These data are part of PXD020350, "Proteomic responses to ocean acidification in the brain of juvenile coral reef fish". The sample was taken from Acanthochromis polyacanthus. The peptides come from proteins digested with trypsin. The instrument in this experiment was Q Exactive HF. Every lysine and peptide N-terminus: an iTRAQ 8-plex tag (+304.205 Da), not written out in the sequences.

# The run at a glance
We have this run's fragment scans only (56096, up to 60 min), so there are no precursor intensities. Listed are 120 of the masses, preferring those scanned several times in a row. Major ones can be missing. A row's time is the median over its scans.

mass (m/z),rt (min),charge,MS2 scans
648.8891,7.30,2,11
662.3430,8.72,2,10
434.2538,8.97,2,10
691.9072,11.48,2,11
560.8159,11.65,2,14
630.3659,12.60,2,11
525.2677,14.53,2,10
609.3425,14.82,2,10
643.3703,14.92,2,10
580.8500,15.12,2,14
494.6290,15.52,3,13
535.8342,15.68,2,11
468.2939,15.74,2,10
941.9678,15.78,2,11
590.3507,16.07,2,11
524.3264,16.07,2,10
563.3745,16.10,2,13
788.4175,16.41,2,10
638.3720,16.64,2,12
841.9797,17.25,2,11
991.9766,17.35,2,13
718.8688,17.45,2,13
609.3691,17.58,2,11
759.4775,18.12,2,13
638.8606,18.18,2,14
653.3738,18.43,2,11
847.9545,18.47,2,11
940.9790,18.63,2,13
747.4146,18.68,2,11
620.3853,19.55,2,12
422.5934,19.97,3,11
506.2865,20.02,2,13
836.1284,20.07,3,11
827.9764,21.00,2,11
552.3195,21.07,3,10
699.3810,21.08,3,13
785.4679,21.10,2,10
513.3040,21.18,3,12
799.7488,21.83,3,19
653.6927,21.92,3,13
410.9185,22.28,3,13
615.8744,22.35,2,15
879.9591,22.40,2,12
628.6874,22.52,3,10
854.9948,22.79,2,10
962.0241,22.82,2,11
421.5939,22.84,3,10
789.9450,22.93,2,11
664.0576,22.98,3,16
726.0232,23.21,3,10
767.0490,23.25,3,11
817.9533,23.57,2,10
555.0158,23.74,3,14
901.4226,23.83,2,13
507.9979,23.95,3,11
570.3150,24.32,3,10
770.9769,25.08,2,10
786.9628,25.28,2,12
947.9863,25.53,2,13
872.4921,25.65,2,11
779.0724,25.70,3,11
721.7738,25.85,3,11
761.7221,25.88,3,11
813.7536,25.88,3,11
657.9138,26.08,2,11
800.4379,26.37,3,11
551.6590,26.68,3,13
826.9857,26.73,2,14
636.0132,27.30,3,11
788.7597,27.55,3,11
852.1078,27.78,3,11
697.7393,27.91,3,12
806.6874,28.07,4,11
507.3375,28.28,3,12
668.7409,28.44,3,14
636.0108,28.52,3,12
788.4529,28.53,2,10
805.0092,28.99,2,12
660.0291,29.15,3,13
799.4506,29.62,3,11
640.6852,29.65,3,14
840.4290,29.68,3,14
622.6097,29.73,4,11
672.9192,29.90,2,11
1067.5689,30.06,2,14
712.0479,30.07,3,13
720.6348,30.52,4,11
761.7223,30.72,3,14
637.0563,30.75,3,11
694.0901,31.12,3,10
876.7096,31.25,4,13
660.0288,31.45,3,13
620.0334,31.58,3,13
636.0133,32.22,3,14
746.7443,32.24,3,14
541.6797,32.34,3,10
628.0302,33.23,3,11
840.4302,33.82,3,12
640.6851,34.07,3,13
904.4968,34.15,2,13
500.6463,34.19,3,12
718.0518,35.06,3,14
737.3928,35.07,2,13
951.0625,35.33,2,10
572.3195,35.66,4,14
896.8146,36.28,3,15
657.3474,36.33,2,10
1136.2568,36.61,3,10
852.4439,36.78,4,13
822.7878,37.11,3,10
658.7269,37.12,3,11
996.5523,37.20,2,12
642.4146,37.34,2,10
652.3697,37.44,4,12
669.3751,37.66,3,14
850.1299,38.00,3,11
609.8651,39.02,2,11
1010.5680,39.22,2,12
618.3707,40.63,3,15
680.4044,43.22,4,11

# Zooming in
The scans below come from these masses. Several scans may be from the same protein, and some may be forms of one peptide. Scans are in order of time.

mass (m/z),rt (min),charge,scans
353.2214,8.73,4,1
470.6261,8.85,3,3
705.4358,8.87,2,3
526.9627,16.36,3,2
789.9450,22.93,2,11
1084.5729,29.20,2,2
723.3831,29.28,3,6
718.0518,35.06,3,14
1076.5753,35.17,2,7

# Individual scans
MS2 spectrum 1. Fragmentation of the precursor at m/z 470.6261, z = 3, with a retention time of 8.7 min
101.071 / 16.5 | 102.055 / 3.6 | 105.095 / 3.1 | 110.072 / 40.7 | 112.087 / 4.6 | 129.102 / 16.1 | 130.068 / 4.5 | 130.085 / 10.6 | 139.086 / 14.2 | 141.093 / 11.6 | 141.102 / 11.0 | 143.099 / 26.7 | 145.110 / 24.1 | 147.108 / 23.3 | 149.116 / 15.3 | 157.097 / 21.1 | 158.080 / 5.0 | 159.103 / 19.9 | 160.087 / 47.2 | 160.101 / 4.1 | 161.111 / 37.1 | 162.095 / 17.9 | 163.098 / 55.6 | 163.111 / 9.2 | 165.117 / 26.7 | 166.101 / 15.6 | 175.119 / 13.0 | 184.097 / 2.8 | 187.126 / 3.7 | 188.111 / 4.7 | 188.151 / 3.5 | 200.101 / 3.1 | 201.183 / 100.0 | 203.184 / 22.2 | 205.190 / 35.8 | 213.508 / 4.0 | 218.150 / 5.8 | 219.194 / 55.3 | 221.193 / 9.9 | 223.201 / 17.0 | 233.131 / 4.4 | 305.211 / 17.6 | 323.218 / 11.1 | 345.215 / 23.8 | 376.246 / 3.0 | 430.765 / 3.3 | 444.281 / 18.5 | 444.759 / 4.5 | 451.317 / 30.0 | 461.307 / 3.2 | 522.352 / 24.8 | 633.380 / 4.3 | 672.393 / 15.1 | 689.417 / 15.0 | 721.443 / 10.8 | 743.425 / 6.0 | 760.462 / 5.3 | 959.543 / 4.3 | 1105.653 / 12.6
Candidate peptides:
#1 RLDAQAK: 0.90
Protein: Apolipoprotein A-I-1-like (A0A3Q1F658)
Peak annotations:
101.071  imm. Q
112.087  imm. R-NH3
305.211  tag ion
345.215  b3(2+)
444.759  b5(2+)
451.317  y1
461.307  b1
522.352  y2
633.380  y3-NH3
672.393  b3-NH3
689.417  b3
721.443  y4
743.425  b4-NH3
760.462  b4
959.543  b6

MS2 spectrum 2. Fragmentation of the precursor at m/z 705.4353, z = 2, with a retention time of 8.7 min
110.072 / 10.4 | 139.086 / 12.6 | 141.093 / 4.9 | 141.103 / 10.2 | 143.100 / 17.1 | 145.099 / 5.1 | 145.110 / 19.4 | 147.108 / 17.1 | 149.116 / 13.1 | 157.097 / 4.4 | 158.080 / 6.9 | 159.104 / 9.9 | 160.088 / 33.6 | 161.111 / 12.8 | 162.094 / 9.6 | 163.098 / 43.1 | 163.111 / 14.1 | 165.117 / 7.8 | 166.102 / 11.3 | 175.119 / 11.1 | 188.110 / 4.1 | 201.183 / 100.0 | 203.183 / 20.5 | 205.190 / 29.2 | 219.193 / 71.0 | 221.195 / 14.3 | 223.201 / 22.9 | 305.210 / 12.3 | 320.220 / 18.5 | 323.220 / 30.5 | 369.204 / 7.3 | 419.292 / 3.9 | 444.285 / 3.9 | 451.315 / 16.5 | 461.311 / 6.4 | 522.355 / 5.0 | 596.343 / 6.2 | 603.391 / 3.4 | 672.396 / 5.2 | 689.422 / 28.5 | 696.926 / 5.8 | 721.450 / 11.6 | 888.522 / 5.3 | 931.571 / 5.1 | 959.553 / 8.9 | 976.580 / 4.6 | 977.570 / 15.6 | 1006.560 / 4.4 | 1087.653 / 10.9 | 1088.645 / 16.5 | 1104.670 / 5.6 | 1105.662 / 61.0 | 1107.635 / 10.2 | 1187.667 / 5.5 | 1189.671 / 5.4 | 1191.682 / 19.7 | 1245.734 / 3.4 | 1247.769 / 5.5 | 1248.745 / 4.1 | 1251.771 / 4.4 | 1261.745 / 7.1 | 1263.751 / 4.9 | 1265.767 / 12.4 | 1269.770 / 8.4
Same neutral mass as scan 1, at another charge and at about the same time. The peaks in common include that scan's b1, b3, b6, y1, y2 and y4.
Candidate peptides:
#1 RLDAQAK: 0.90
Protein: Apolipoprotein A-I-1-like (A0A3Q1F658)
Peak annotations:
305.210  tag ion
451.315  y1
461.311  b1
522.355  y2
672.396  b3-NH3
689.422  b3
696.926  p-NH3(2+)
721.450  y4
888.522  b5
959.553  b6

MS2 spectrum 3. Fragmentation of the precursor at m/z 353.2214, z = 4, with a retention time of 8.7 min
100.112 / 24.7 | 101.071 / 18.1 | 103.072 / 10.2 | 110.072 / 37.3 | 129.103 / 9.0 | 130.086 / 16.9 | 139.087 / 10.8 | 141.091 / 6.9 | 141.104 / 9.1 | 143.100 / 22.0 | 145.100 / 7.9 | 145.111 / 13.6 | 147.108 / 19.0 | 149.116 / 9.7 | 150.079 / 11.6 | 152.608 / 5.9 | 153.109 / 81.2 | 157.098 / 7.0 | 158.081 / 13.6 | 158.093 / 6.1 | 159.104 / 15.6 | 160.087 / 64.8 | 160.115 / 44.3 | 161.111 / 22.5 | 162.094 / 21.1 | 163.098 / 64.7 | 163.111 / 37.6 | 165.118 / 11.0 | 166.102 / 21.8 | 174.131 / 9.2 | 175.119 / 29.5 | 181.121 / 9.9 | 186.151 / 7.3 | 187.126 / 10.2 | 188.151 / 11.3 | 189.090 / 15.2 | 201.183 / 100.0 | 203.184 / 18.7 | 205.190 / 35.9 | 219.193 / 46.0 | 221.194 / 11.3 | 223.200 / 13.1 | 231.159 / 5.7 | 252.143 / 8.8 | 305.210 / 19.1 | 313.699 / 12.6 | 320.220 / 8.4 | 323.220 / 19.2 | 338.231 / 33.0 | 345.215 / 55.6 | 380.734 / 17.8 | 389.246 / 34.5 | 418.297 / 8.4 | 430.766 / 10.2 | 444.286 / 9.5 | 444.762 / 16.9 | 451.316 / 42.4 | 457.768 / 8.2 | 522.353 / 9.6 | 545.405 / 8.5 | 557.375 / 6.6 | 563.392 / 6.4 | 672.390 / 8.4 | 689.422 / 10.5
The same neutral mass as scan 1, at another charge and at about the same time. Shared peaks include that scan's b3, b3(2+), b5(2+), y1 and y2.
Candidate peptides:
#1 RLDAQAK: 0.90
Protein: Apolipoprotein A-I-1-like (A0A3Q1F658)
Peak annotations:
101.071  imm. Q
231.159  b1(2+)
305.210  tag ion
345.215  b3(2+)
380.734  b4(2+)
444.762  b5(2+)
451.316  y1
522.353  y2
557.375  b2-NH3
672.390  b3-NH3
689.422  b3

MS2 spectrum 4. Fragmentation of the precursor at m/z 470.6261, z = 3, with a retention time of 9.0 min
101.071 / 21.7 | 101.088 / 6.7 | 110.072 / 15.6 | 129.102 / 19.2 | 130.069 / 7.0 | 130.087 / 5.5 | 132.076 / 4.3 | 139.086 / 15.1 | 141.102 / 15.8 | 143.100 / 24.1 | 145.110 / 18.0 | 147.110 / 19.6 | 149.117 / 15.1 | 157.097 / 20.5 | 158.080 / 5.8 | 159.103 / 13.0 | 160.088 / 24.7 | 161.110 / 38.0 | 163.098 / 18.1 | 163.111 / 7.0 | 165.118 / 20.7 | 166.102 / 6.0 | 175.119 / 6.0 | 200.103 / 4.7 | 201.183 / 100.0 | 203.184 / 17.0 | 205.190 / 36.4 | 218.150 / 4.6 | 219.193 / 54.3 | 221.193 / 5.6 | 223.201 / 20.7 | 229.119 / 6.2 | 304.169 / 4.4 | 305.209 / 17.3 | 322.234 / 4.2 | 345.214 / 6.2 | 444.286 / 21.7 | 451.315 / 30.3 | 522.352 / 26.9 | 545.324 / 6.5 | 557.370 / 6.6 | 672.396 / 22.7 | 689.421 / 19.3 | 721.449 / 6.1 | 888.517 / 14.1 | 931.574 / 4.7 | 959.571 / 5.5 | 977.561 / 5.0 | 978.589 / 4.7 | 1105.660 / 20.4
Same precursor as scan 1 and at about the same time. The peaks in common include scan 1's b3, b3(2+), y1, y2 and y4.
Candidate peptides:
#1 RLDAQAK: 0.90
Protein: Apolipoprotein A-I-1-like (A0A3Q1F658)
Peak annotations:
101.071  imm. Q
305.209  tag ion
345.214  b3(2+)
451.315  y1
522.352  y2
557.370  b2-NH3
672.396  b3-NH3
689.421  b3
721.449  y4
888.517  b5

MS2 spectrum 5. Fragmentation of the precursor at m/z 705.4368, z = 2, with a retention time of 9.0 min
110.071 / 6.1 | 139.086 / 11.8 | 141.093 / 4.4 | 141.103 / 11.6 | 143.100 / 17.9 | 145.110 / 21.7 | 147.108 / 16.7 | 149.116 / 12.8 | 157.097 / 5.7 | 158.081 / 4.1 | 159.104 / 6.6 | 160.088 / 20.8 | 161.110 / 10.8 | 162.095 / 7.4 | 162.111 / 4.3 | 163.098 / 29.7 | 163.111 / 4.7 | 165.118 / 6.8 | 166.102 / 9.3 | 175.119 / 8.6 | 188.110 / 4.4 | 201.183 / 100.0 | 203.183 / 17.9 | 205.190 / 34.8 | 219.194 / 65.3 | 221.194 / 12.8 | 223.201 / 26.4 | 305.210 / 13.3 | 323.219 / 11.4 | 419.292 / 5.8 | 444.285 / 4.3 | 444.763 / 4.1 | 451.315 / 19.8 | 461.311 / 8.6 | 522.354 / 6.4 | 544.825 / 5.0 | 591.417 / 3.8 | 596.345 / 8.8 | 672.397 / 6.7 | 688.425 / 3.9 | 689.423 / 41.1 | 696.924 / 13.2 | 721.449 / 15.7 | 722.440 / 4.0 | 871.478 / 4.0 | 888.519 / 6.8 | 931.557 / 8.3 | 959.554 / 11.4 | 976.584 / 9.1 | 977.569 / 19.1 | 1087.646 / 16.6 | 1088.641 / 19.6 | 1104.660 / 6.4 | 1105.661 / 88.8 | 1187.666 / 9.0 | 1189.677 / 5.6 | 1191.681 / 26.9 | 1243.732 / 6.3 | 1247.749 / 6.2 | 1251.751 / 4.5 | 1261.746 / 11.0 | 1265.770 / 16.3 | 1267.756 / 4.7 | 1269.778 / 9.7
Same neutral mass as scan 3, in a different charge state and at about the same time. Shared peaks include scan 3's b3, b5(2+), y1 and y2.
Candidate peptides:
#1 RLDAQAK: 0.90
Protein: Apolipoprotein A-I-1-like (A0A3Q1F658)
Peak annotations:
305.210  tag ion
444.763  b5(2+)
451.315  y1
461.311  b1
522.354  y2
672.397  b3-NH3
689.423  b3
696.924  p-NH3(2+)
721.449  y4
888.519  b5
931.557  y6-H2O
959.554  b6

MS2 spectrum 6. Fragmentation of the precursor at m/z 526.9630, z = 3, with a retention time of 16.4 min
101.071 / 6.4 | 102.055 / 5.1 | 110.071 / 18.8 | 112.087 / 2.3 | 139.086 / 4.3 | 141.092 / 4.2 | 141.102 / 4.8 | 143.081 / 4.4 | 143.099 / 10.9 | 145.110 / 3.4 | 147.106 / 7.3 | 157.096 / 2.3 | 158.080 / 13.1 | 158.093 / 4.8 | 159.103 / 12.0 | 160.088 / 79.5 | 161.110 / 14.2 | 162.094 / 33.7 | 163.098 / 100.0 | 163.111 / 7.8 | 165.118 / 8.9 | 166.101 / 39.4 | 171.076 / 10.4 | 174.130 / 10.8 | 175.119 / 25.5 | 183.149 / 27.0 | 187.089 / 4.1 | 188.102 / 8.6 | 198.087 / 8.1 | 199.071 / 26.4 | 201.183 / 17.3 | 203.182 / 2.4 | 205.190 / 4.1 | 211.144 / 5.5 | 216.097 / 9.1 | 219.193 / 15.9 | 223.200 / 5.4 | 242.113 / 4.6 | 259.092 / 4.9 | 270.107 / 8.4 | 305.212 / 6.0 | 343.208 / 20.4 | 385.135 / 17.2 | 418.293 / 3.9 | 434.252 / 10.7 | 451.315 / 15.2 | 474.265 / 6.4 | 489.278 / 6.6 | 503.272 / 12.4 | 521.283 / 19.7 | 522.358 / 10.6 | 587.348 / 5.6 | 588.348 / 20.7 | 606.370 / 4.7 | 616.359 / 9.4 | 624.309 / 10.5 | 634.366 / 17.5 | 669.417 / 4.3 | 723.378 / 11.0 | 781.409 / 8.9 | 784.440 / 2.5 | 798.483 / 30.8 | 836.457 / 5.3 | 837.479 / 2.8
Candidate peptides:
#1 ESLM(+15.99)PIVQSVR: 0.99
Protein: Apolipoprotein A-I-1-like (A0A3Q1F658)
Peak annotations:
101.071  imm. Q
102.055  imm. E
112.087  imm. R-NH3
158.093  y1-NH3
175.119  y1
305.212  tag ion
343.208  y3-H2O
434.252  b1
489.278  y4
503.272  b2-H2O
521.283  b2
588.348  y5
606.370  a3
616.359  b3-H2O
634.366  b3
781.409  b4
798.483  y7

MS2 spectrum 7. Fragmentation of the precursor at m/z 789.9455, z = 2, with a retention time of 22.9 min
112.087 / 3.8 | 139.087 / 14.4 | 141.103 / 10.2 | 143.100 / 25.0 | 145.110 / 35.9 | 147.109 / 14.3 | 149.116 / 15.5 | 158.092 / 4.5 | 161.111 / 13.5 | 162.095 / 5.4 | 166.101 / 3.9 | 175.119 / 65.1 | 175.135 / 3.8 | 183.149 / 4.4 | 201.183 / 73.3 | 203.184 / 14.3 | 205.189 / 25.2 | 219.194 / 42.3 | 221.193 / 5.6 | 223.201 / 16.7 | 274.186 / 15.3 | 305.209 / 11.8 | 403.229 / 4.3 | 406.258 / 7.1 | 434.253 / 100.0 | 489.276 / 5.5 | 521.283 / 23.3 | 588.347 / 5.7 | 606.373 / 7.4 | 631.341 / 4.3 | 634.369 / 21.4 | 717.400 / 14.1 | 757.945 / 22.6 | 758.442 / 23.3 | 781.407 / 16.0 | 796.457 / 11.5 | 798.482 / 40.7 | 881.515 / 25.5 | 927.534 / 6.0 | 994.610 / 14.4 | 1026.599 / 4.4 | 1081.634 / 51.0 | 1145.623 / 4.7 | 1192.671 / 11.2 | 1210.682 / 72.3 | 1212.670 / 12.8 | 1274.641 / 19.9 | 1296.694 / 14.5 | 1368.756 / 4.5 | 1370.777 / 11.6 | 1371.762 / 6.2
Same neutral mass as scan 6, at another charge, but 6 min later. Shared peaks include scan 6's b1, b2, b3, b4, y1, y4, y5 and y7.
Candidate peptides:
#1 ESLM(+15.99)PIVQSVR: 0.99
Protein: Apolipoprotein A-I-1-like (A0A3Q1F658)
Peak annotations:
112.087  imm. R-NH3
158.092  y1-NH3
175.119  y1
274.186  y2
305.209  tag ion
406.258  a1
434.253  b1
489.276  y4
521.283  b2
588.347  y5
606.373  a3
634.369  b3
757.945  p-CH4SO(2+)
758.442  p-CH4SO(2+) isotope
781.407  b4
798.482  y7
881.515  y8-CH4SO
1081.634  y10-CH4SO
1145.623  y10

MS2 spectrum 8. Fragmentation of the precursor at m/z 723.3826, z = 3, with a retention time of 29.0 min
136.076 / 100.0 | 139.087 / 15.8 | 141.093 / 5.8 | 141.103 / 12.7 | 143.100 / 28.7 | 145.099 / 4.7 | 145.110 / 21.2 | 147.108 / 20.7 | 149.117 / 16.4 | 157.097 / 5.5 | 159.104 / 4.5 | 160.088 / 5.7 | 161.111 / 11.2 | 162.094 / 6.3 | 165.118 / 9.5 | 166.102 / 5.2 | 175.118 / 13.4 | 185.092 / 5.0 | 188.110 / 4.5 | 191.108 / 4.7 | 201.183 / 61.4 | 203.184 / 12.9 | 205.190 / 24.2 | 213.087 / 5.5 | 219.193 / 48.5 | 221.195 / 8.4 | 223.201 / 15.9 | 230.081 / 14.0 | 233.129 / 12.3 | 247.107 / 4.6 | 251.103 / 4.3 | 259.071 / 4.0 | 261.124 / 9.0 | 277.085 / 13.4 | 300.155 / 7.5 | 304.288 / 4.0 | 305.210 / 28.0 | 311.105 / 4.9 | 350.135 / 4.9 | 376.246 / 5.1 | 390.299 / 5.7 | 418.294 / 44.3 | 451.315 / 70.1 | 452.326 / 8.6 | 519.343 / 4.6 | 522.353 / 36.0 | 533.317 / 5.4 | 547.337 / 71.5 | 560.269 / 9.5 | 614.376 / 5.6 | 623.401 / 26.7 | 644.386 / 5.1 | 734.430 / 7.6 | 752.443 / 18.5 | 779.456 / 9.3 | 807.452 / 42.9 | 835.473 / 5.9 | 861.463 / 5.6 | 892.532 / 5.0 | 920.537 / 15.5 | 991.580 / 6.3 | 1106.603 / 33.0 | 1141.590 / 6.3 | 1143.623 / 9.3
Candidate peptides:
#1 IEPYIADYM(+15.99)ETAK: 0.99
Protein: Apolipoprotein A-I-1-like (A0A3Q1F658)
Peak annotations:
136.076  imm. Y
233.129  int. PY-CO
259.071  int. M(+15.99)E-H2O
261.124  int. PY
277.085  int. M(+15.99)E
300.155  int. IAD
305.210  tag ion
311.105  int. YM(+15.99)
350.135  int. ADY
390.299  a1
418.294  b1
451.315  y1
519.343  a2
522.353  y2
547.337  b2
560.269  int. PYIAD
623.401  y3
644.386  b3
734.430  y4-H2O
752.443  y4
779.456  a4
807.452  b4
920.537  b5
991.580  b6
1106.603  b7

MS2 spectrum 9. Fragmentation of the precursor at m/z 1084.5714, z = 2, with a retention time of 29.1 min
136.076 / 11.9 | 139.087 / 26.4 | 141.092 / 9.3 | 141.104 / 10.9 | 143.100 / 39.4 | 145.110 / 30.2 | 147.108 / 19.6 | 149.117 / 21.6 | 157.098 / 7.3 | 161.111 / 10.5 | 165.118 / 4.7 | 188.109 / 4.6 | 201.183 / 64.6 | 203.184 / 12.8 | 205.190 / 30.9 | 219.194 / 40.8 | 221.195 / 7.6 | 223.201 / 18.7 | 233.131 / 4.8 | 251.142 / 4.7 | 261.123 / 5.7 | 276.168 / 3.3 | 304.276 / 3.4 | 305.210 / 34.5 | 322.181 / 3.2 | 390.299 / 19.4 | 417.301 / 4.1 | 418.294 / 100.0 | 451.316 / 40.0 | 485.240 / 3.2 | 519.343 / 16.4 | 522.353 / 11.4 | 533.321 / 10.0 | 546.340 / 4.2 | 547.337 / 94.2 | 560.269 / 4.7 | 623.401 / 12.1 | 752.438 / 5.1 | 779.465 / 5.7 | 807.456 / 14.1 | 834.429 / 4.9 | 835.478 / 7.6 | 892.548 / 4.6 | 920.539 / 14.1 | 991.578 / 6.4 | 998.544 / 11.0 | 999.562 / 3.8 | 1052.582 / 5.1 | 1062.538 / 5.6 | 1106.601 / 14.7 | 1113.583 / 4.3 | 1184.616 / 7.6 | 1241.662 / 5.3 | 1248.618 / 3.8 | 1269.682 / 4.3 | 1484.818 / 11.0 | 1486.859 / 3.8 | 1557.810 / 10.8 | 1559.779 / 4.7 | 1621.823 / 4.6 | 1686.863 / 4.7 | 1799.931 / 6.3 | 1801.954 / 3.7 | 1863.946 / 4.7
Same neutral mass as scan 8, in a different charge state and at about the same time. The peaks in common include that scan's b4, b5, b6, b7, y1, y2, y3 and y4.
Candidate peptides:
#1 IEPYIADYM(+15.99)ETAK: 0.99
Protein: Apolipoprotein A-I-1-like (A0A3Q1F658)
Peak annotations:
136.076  imm. Y
261.123  int. PY
305.210  tag ion
390.299  a1
418.294  b1
451.316  y1
519.343  a2
522.353  y2
547.337  b2
560.269  int. PYIAD
623.401  y3
752.438  y4
807.456  b4
835.478  y5-CH4SO
892.548  a5
920.539  b5
991.578  b6
998.544  y6-CH4SO
1062.538  y6
1106.601  b7
1241.662  a8
1248.618  y8
1269.682  b8
1557.810  y11-CH4SO
1621.823  y11

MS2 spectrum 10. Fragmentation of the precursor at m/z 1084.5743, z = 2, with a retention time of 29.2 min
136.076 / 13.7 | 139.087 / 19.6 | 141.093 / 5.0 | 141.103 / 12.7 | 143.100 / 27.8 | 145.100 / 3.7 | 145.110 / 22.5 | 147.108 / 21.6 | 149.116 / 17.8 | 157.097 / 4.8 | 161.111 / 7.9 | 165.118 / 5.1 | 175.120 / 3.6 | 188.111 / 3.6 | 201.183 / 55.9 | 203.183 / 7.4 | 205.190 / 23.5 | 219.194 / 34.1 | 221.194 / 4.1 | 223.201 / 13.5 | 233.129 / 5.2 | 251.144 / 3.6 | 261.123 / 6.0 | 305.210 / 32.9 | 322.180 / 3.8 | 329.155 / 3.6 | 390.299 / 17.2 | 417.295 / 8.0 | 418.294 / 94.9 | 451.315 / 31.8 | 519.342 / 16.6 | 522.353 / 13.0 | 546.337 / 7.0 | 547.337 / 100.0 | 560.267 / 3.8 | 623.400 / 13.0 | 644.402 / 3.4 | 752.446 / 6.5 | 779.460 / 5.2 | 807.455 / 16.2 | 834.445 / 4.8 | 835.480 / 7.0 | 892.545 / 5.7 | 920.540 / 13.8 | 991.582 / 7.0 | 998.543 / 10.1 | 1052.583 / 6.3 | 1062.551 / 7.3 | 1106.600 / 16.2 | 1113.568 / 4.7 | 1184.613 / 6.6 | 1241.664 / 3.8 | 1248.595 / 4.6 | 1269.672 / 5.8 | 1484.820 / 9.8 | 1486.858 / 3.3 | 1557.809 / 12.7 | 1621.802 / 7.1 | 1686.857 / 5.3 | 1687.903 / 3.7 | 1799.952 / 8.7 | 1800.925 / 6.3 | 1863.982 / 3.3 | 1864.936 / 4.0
Same precursor as scan 9 and at about the same time. The peaks in common include that scan's b8, y1, y2, y3, y4, y6, y8 and y11.
Candidate peptides:
#1 IEPYIADYM(+15.99)ETAK: 0.99
Protein: Apolipoprotein A-I-1-like (A0A3Q1F658)
Peak annotations:
136.076  imm. Y
233.129  int. PY-CO
261.123  int. PY
305.210  tag ion
390.299  a1
418.294  b1
451.315  y1
519.342  a2
522.353  y2
547.337  b2
560.267  int. PYIAD
623.400  y3
644.402  b3
752.446  y4
779.460  a4
807.455  b4
835.480  y5-CH4SO
892.545  a5
920.540  b5
991.582  b6
998.543  y6-CH4SO
1062.551  y6
1106.600  b7
1113.568  y7-CH4SO
1184.613  y8-CH4SO
1241.664  a8
1248.595  y8
1269.672  b8
1557.809  y11-CH4SO
1621.802  y11
1686.857  y12-CH4SO

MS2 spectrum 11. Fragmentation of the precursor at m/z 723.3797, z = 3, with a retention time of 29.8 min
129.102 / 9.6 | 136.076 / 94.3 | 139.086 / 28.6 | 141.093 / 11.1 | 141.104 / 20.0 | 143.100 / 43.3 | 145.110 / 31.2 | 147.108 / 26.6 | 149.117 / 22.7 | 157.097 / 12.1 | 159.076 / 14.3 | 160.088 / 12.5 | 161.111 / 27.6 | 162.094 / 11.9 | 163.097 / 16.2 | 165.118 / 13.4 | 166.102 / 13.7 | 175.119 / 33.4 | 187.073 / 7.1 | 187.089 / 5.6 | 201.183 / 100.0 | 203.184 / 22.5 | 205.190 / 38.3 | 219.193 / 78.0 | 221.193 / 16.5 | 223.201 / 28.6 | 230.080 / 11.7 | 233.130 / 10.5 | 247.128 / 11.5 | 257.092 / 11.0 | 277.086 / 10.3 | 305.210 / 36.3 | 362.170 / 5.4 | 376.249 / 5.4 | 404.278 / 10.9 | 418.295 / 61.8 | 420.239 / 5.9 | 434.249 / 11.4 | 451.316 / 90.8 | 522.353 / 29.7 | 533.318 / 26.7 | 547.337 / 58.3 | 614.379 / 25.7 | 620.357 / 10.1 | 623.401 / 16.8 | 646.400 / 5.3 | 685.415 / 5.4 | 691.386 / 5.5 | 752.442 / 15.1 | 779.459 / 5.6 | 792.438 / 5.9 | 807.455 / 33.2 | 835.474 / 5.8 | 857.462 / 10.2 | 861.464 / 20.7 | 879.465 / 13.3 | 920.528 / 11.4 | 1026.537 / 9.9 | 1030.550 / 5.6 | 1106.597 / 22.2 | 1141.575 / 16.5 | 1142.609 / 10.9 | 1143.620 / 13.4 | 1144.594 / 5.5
The same precursor as scan 8. Recurring here: that scan's b2, b4, b5, b7, y1, y2, y3 and y4.
Candidate peptides:
#1 IEPYIADYM(+15.99)ETAK: 0.90
Protein: Apolipoprotein A-I-1-like (A0A3Q1F658)
Peak annotations:
136.076  imm. Y
305.210  tag ion
418.295  b1
451.316  y1
522.353  y2
547.337  b2
623.401  y3
752.442  y4
779.459  a4
807.455  b4
835.474  y5-CH4SO
920.528  b5
1106.597  b7

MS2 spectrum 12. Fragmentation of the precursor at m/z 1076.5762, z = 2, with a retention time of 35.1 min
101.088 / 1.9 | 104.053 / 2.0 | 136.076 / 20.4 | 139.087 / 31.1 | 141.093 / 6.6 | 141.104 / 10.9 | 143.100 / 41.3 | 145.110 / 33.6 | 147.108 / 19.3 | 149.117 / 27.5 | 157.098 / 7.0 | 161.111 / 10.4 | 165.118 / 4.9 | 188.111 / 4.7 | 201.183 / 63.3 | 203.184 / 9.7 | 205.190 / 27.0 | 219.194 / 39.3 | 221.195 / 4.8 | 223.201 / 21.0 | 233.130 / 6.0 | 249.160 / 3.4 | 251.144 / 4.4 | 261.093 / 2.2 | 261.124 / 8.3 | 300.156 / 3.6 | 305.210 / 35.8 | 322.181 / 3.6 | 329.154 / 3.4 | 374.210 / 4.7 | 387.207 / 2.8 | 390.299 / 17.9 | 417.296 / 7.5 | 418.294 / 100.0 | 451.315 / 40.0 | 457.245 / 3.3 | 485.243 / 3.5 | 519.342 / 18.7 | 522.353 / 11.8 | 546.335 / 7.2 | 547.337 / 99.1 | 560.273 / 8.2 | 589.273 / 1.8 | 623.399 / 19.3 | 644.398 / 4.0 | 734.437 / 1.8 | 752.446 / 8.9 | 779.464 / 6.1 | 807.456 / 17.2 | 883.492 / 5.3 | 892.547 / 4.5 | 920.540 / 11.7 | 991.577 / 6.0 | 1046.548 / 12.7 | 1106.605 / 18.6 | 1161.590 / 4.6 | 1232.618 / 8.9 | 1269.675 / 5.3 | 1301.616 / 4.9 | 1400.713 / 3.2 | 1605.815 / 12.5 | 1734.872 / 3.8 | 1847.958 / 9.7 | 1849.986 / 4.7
Against scan 11, this peptide measures about 15.98 Da lighter. The peaks in common include that scan's b2, b4, b5, b7, y1, y2, y3 and y4.
Candidate peptides:
#1 IEPYIADYMETAK: 0.99
Protein: Apolipoprotein A-I-1-like (A0A3Q1F658)
Peak annotations:
104.053  imm. M
136.076  imm. Y
233.130  int. PY-CO
261.093  int. ME
261.124  int. PY
300.156  int. IAD
374.210  int. PYI
390.299  a1
418.294  b1
451.315  y1
519.342  a2
522.353  y2
547.337  b2
560.273  int. PYIAD
623.399  y3
644.398  b3
734.437  y4-H2O
752.446  y4
779.464  a4
807.456  b4
883.492  y5
892.547  a5
920.540  b5
991.577  b6
1046.548  y6
1106.605  b7
1161.590  y7
1232.618  y8
1269.675  b8
1400.713  b9
1605.815  y11
1734.872  y12

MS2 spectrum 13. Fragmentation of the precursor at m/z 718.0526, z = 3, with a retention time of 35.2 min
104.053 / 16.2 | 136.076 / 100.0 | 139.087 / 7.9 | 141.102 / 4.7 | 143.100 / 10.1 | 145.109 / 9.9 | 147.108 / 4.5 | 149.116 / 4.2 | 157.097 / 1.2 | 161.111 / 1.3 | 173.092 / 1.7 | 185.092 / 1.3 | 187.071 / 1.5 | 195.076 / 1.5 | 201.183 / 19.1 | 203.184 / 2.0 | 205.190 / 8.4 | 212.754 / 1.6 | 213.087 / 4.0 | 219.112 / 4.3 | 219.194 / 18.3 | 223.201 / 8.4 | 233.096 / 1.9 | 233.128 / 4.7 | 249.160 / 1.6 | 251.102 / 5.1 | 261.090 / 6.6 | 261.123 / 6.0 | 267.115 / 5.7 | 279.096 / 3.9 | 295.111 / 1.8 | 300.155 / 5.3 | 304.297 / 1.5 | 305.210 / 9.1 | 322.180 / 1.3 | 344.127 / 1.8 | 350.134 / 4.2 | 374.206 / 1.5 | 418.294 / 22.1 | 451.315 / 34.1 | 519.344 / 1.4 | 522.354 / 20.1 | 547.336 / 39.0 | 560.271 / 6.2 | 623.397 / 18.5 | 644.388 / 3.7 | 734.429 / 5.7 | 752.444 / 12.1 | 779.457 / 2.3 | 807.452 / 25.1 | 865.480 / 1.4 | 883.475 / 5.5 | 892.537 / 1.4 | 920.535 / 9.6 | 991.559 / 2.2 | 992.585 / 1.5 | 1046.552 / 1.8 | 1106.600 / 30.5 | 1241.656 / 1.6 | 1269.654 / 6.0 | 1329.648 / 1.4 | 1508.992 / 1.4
The same neutral mass as scan 12, at another charge and at about the same time. Shared peaks include scan 12's b7, b8, y1, y2, y3, y4, y5 and y6.
Candidate peptides:
#1 IEPYIADYMETAK: 0.99
Protein: Apolipoprotein A-I-1-like (A0A3Q1F658)
Peak annotations:
104.053  imm. M
136.076  imm. Y
173.092  int. TA
187.071  int. AD
233.096  int. ME-CO
233.128  int. PY-CO
251.102  int. DY-CO
261.090  int. ME
261.123  int. PY
267.115  int. YM-CO
279.096  int. DY
295.111  int. YM
300.155  int. IAD
305.210  tag ion
350.134  int. ADY
374.206  int. PYI
418.294  b1
451.315  y1
519.344  a2
522.354  y2
547.336  b2
560.271  int. PYIAD
623.397  y3
644.388  b3
734.429  y4-H2O
752.444  y4
779.457  a4
807.452  b4
865.480  y5-H2O
883.475  y5
892.537  a5
920.535  b5
991.559  b6
1046.552  y6
1106.600  b7
1269.654  b8

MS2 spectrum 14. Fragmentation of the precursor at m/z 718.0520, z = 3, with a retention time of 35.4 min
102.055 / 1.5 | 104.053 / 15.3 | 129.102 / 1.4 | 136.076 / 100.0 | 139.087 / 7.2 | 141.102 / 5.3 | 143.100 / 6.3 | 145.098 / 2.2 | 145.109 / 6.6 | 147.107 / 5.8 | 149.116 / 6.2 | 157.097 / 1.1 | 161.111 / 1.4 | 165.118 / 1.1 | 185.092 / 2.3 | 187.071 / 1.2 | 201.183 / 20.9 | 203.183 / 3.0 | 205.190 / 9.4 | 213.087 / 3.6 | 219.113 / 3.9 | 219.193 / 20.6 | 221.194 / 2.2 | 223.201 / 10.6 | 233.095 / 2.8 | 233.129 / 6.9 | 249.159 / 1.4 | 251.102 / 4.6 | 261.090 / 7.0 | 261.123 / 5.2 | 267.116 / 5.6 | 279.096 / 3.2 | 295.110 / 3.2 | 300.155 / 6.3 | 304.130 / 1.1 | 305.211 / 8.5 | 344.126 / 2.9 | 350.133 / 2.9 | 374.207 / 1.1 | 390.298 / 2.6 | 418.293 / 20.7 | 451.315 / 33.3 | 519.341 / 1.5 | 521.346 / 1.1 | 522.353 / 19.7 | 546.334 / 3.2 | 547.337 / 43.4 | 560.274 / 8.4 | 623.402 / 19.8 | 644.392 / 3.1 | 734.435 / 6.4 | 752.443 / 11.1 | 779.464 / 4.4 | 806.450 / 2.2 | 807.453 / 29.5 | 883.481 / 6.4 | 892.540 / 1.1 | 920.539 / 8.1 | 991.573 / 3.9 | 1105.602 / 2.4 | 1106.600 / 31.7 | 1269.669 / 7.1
Same precursor as scan 13 and at about the same time. The peaks in common include that scan's b6, b7, b8, y1, y2, y3, y4 and y5.
Candidate peptides:
#1 IEPYIADYMETAK: 0.99
Protein: Apolipoprotein A-I-1-like (A0A3Q1F658)
Peak annotations:
102.055  imm. E
104.053  imm. M
136.076  imm. Y
187.071  int. AD
233.095  int. ME-CO
233.129  int. PY-CO
251.102  int. DY-CO
261.090  int. ME
261.123  int. PY
267.116  int. YM-CO
279.096  int. DY
295.110  int. YM
300.155  int. IAD
305.211  tag ion
350.133  int. ADY
374.207  int. PYI
390.298  a1
418.293  b1
451.315  y1
519.341  a2
522.353  y2
547.337  b2
560.274  int. PYIAD
623.402  y3
644.392  b3
734.435  y4-H2O
752.443  y4
807.453  b4
883.481  y5
892.540  a5
920.539  b5
991.573  b6
1106.600  b7
1269.669  b8

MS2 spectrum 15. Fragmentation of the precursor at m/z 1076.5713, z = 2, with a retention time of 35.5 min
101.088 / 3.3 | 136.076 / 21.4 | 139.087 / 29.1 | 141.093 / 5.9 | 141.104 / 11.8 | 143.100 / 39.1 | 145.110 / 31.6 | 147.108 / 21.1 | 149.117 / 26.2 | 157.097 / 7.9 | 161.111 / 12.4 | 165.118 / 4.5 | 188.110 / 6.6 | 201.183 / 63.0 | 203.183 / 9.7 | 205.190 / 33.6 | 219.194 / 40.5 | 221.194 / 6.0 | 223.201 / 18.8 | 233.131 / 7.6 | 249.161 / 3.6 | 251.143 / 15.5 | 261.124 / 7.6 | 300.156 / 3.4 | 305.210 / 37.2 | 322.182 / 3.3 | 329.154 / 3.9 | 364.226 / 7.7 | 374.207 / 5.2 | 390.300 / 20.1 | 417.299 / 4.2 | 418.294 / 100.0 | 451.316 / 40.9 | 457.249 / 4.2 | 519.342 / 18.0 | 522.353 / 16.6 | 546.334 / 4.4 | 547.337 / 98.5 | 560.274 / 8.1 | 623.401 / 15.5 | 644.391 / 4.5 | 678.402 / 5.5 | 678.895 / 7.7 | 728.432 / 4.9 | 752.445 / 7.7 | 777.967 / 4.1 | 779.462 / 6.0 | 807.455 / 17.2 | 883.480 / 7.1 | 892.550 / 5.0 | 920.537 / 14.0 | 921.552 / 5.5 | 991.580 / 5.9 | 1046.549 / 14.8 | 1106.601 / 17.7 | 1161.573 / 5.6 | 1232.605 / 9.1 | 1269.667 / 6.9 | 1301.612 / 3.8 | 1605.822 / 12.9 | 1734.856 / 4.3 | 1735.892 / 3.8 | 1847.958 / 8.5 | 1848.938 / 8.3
Same neutral mass as scan 14, in a different charge state and at about the same time. Recurring here: that scan's b6, b7, b8, y1, y2, y3, y4 and y5.
Candidate peptides:
#1 IEPYIADYMETAK: 0.99
Protein: Apolipoprotein A-I-1-like (A0A3Q1F658)
Peak annotations:
136.076  imm. Y
261.124  int. PY
300.156  int. IAD
305.210  tag ion
374.207  int. PYI
390.300  a1
418.294  b1
451.316  y1
519.342  a2
522.353  y2
547.337  b2
560.274  int. PYIAD
623.401  y3
644.391  b3
752.445  y4
779.462  a4
807.455  b4
883.480  y5
920.537  b5
991.580  b6
1046.549  y6
1106.601  b7
1161.573  y7
1232.605  y8
1269.667  b8
1605.822  y11
1734.856  y12

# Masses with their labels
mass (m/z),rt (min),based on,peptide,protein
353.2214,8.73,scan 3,RLDAQAK,Apolipoprotein A-I-1-like (A0A3Q1F658)
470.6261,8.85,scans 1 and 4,RLDAQAK,Apolipoprotein A-I-1-like (A0A3Q1F658)
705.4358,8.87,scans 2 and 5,RLDAQAK,Apolipoprotein A-I-1-like (A0A3Q1F658)
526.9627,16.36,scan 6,ESLM(+15.99)PIVQSVR,Apolipoprotein A-I-1-like (A0A3Q1F658)
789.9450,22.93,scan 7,ESLM(+15.99)PIVQSVR,Apolipoprotein A-I-1-like (A0A3Q1F658)
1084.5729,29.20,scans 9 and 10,IEPYIADYM(+15.99)ETAK,Apolipoprotein A-I-1-like (A0A3Q1F658)
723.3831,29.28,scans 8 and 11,IEPYIADYM(+15.99)ETAK,Apolipoprotein A-I-1-like (A0A3Q1F658)
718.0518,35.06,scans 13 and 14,IEPYIADYMETAK,Apolipoprotein A-I-1-like (A0A3Q1F658)
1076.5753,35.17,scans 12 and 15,IEPYIADYMETAK,Apolipoprotein A-I-1-like (A0A3Q1F658)

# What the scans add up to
- Scans 1, 2, 3, 4, 5, 6, 7, 8, 9, 10, 11, 12, 13, 14 and 15: 3 peptides of Apolipoprotein A-I-1-like (A0A3Q1F658). These scans cover residues 164-174 and 181-200 of its 234 residues.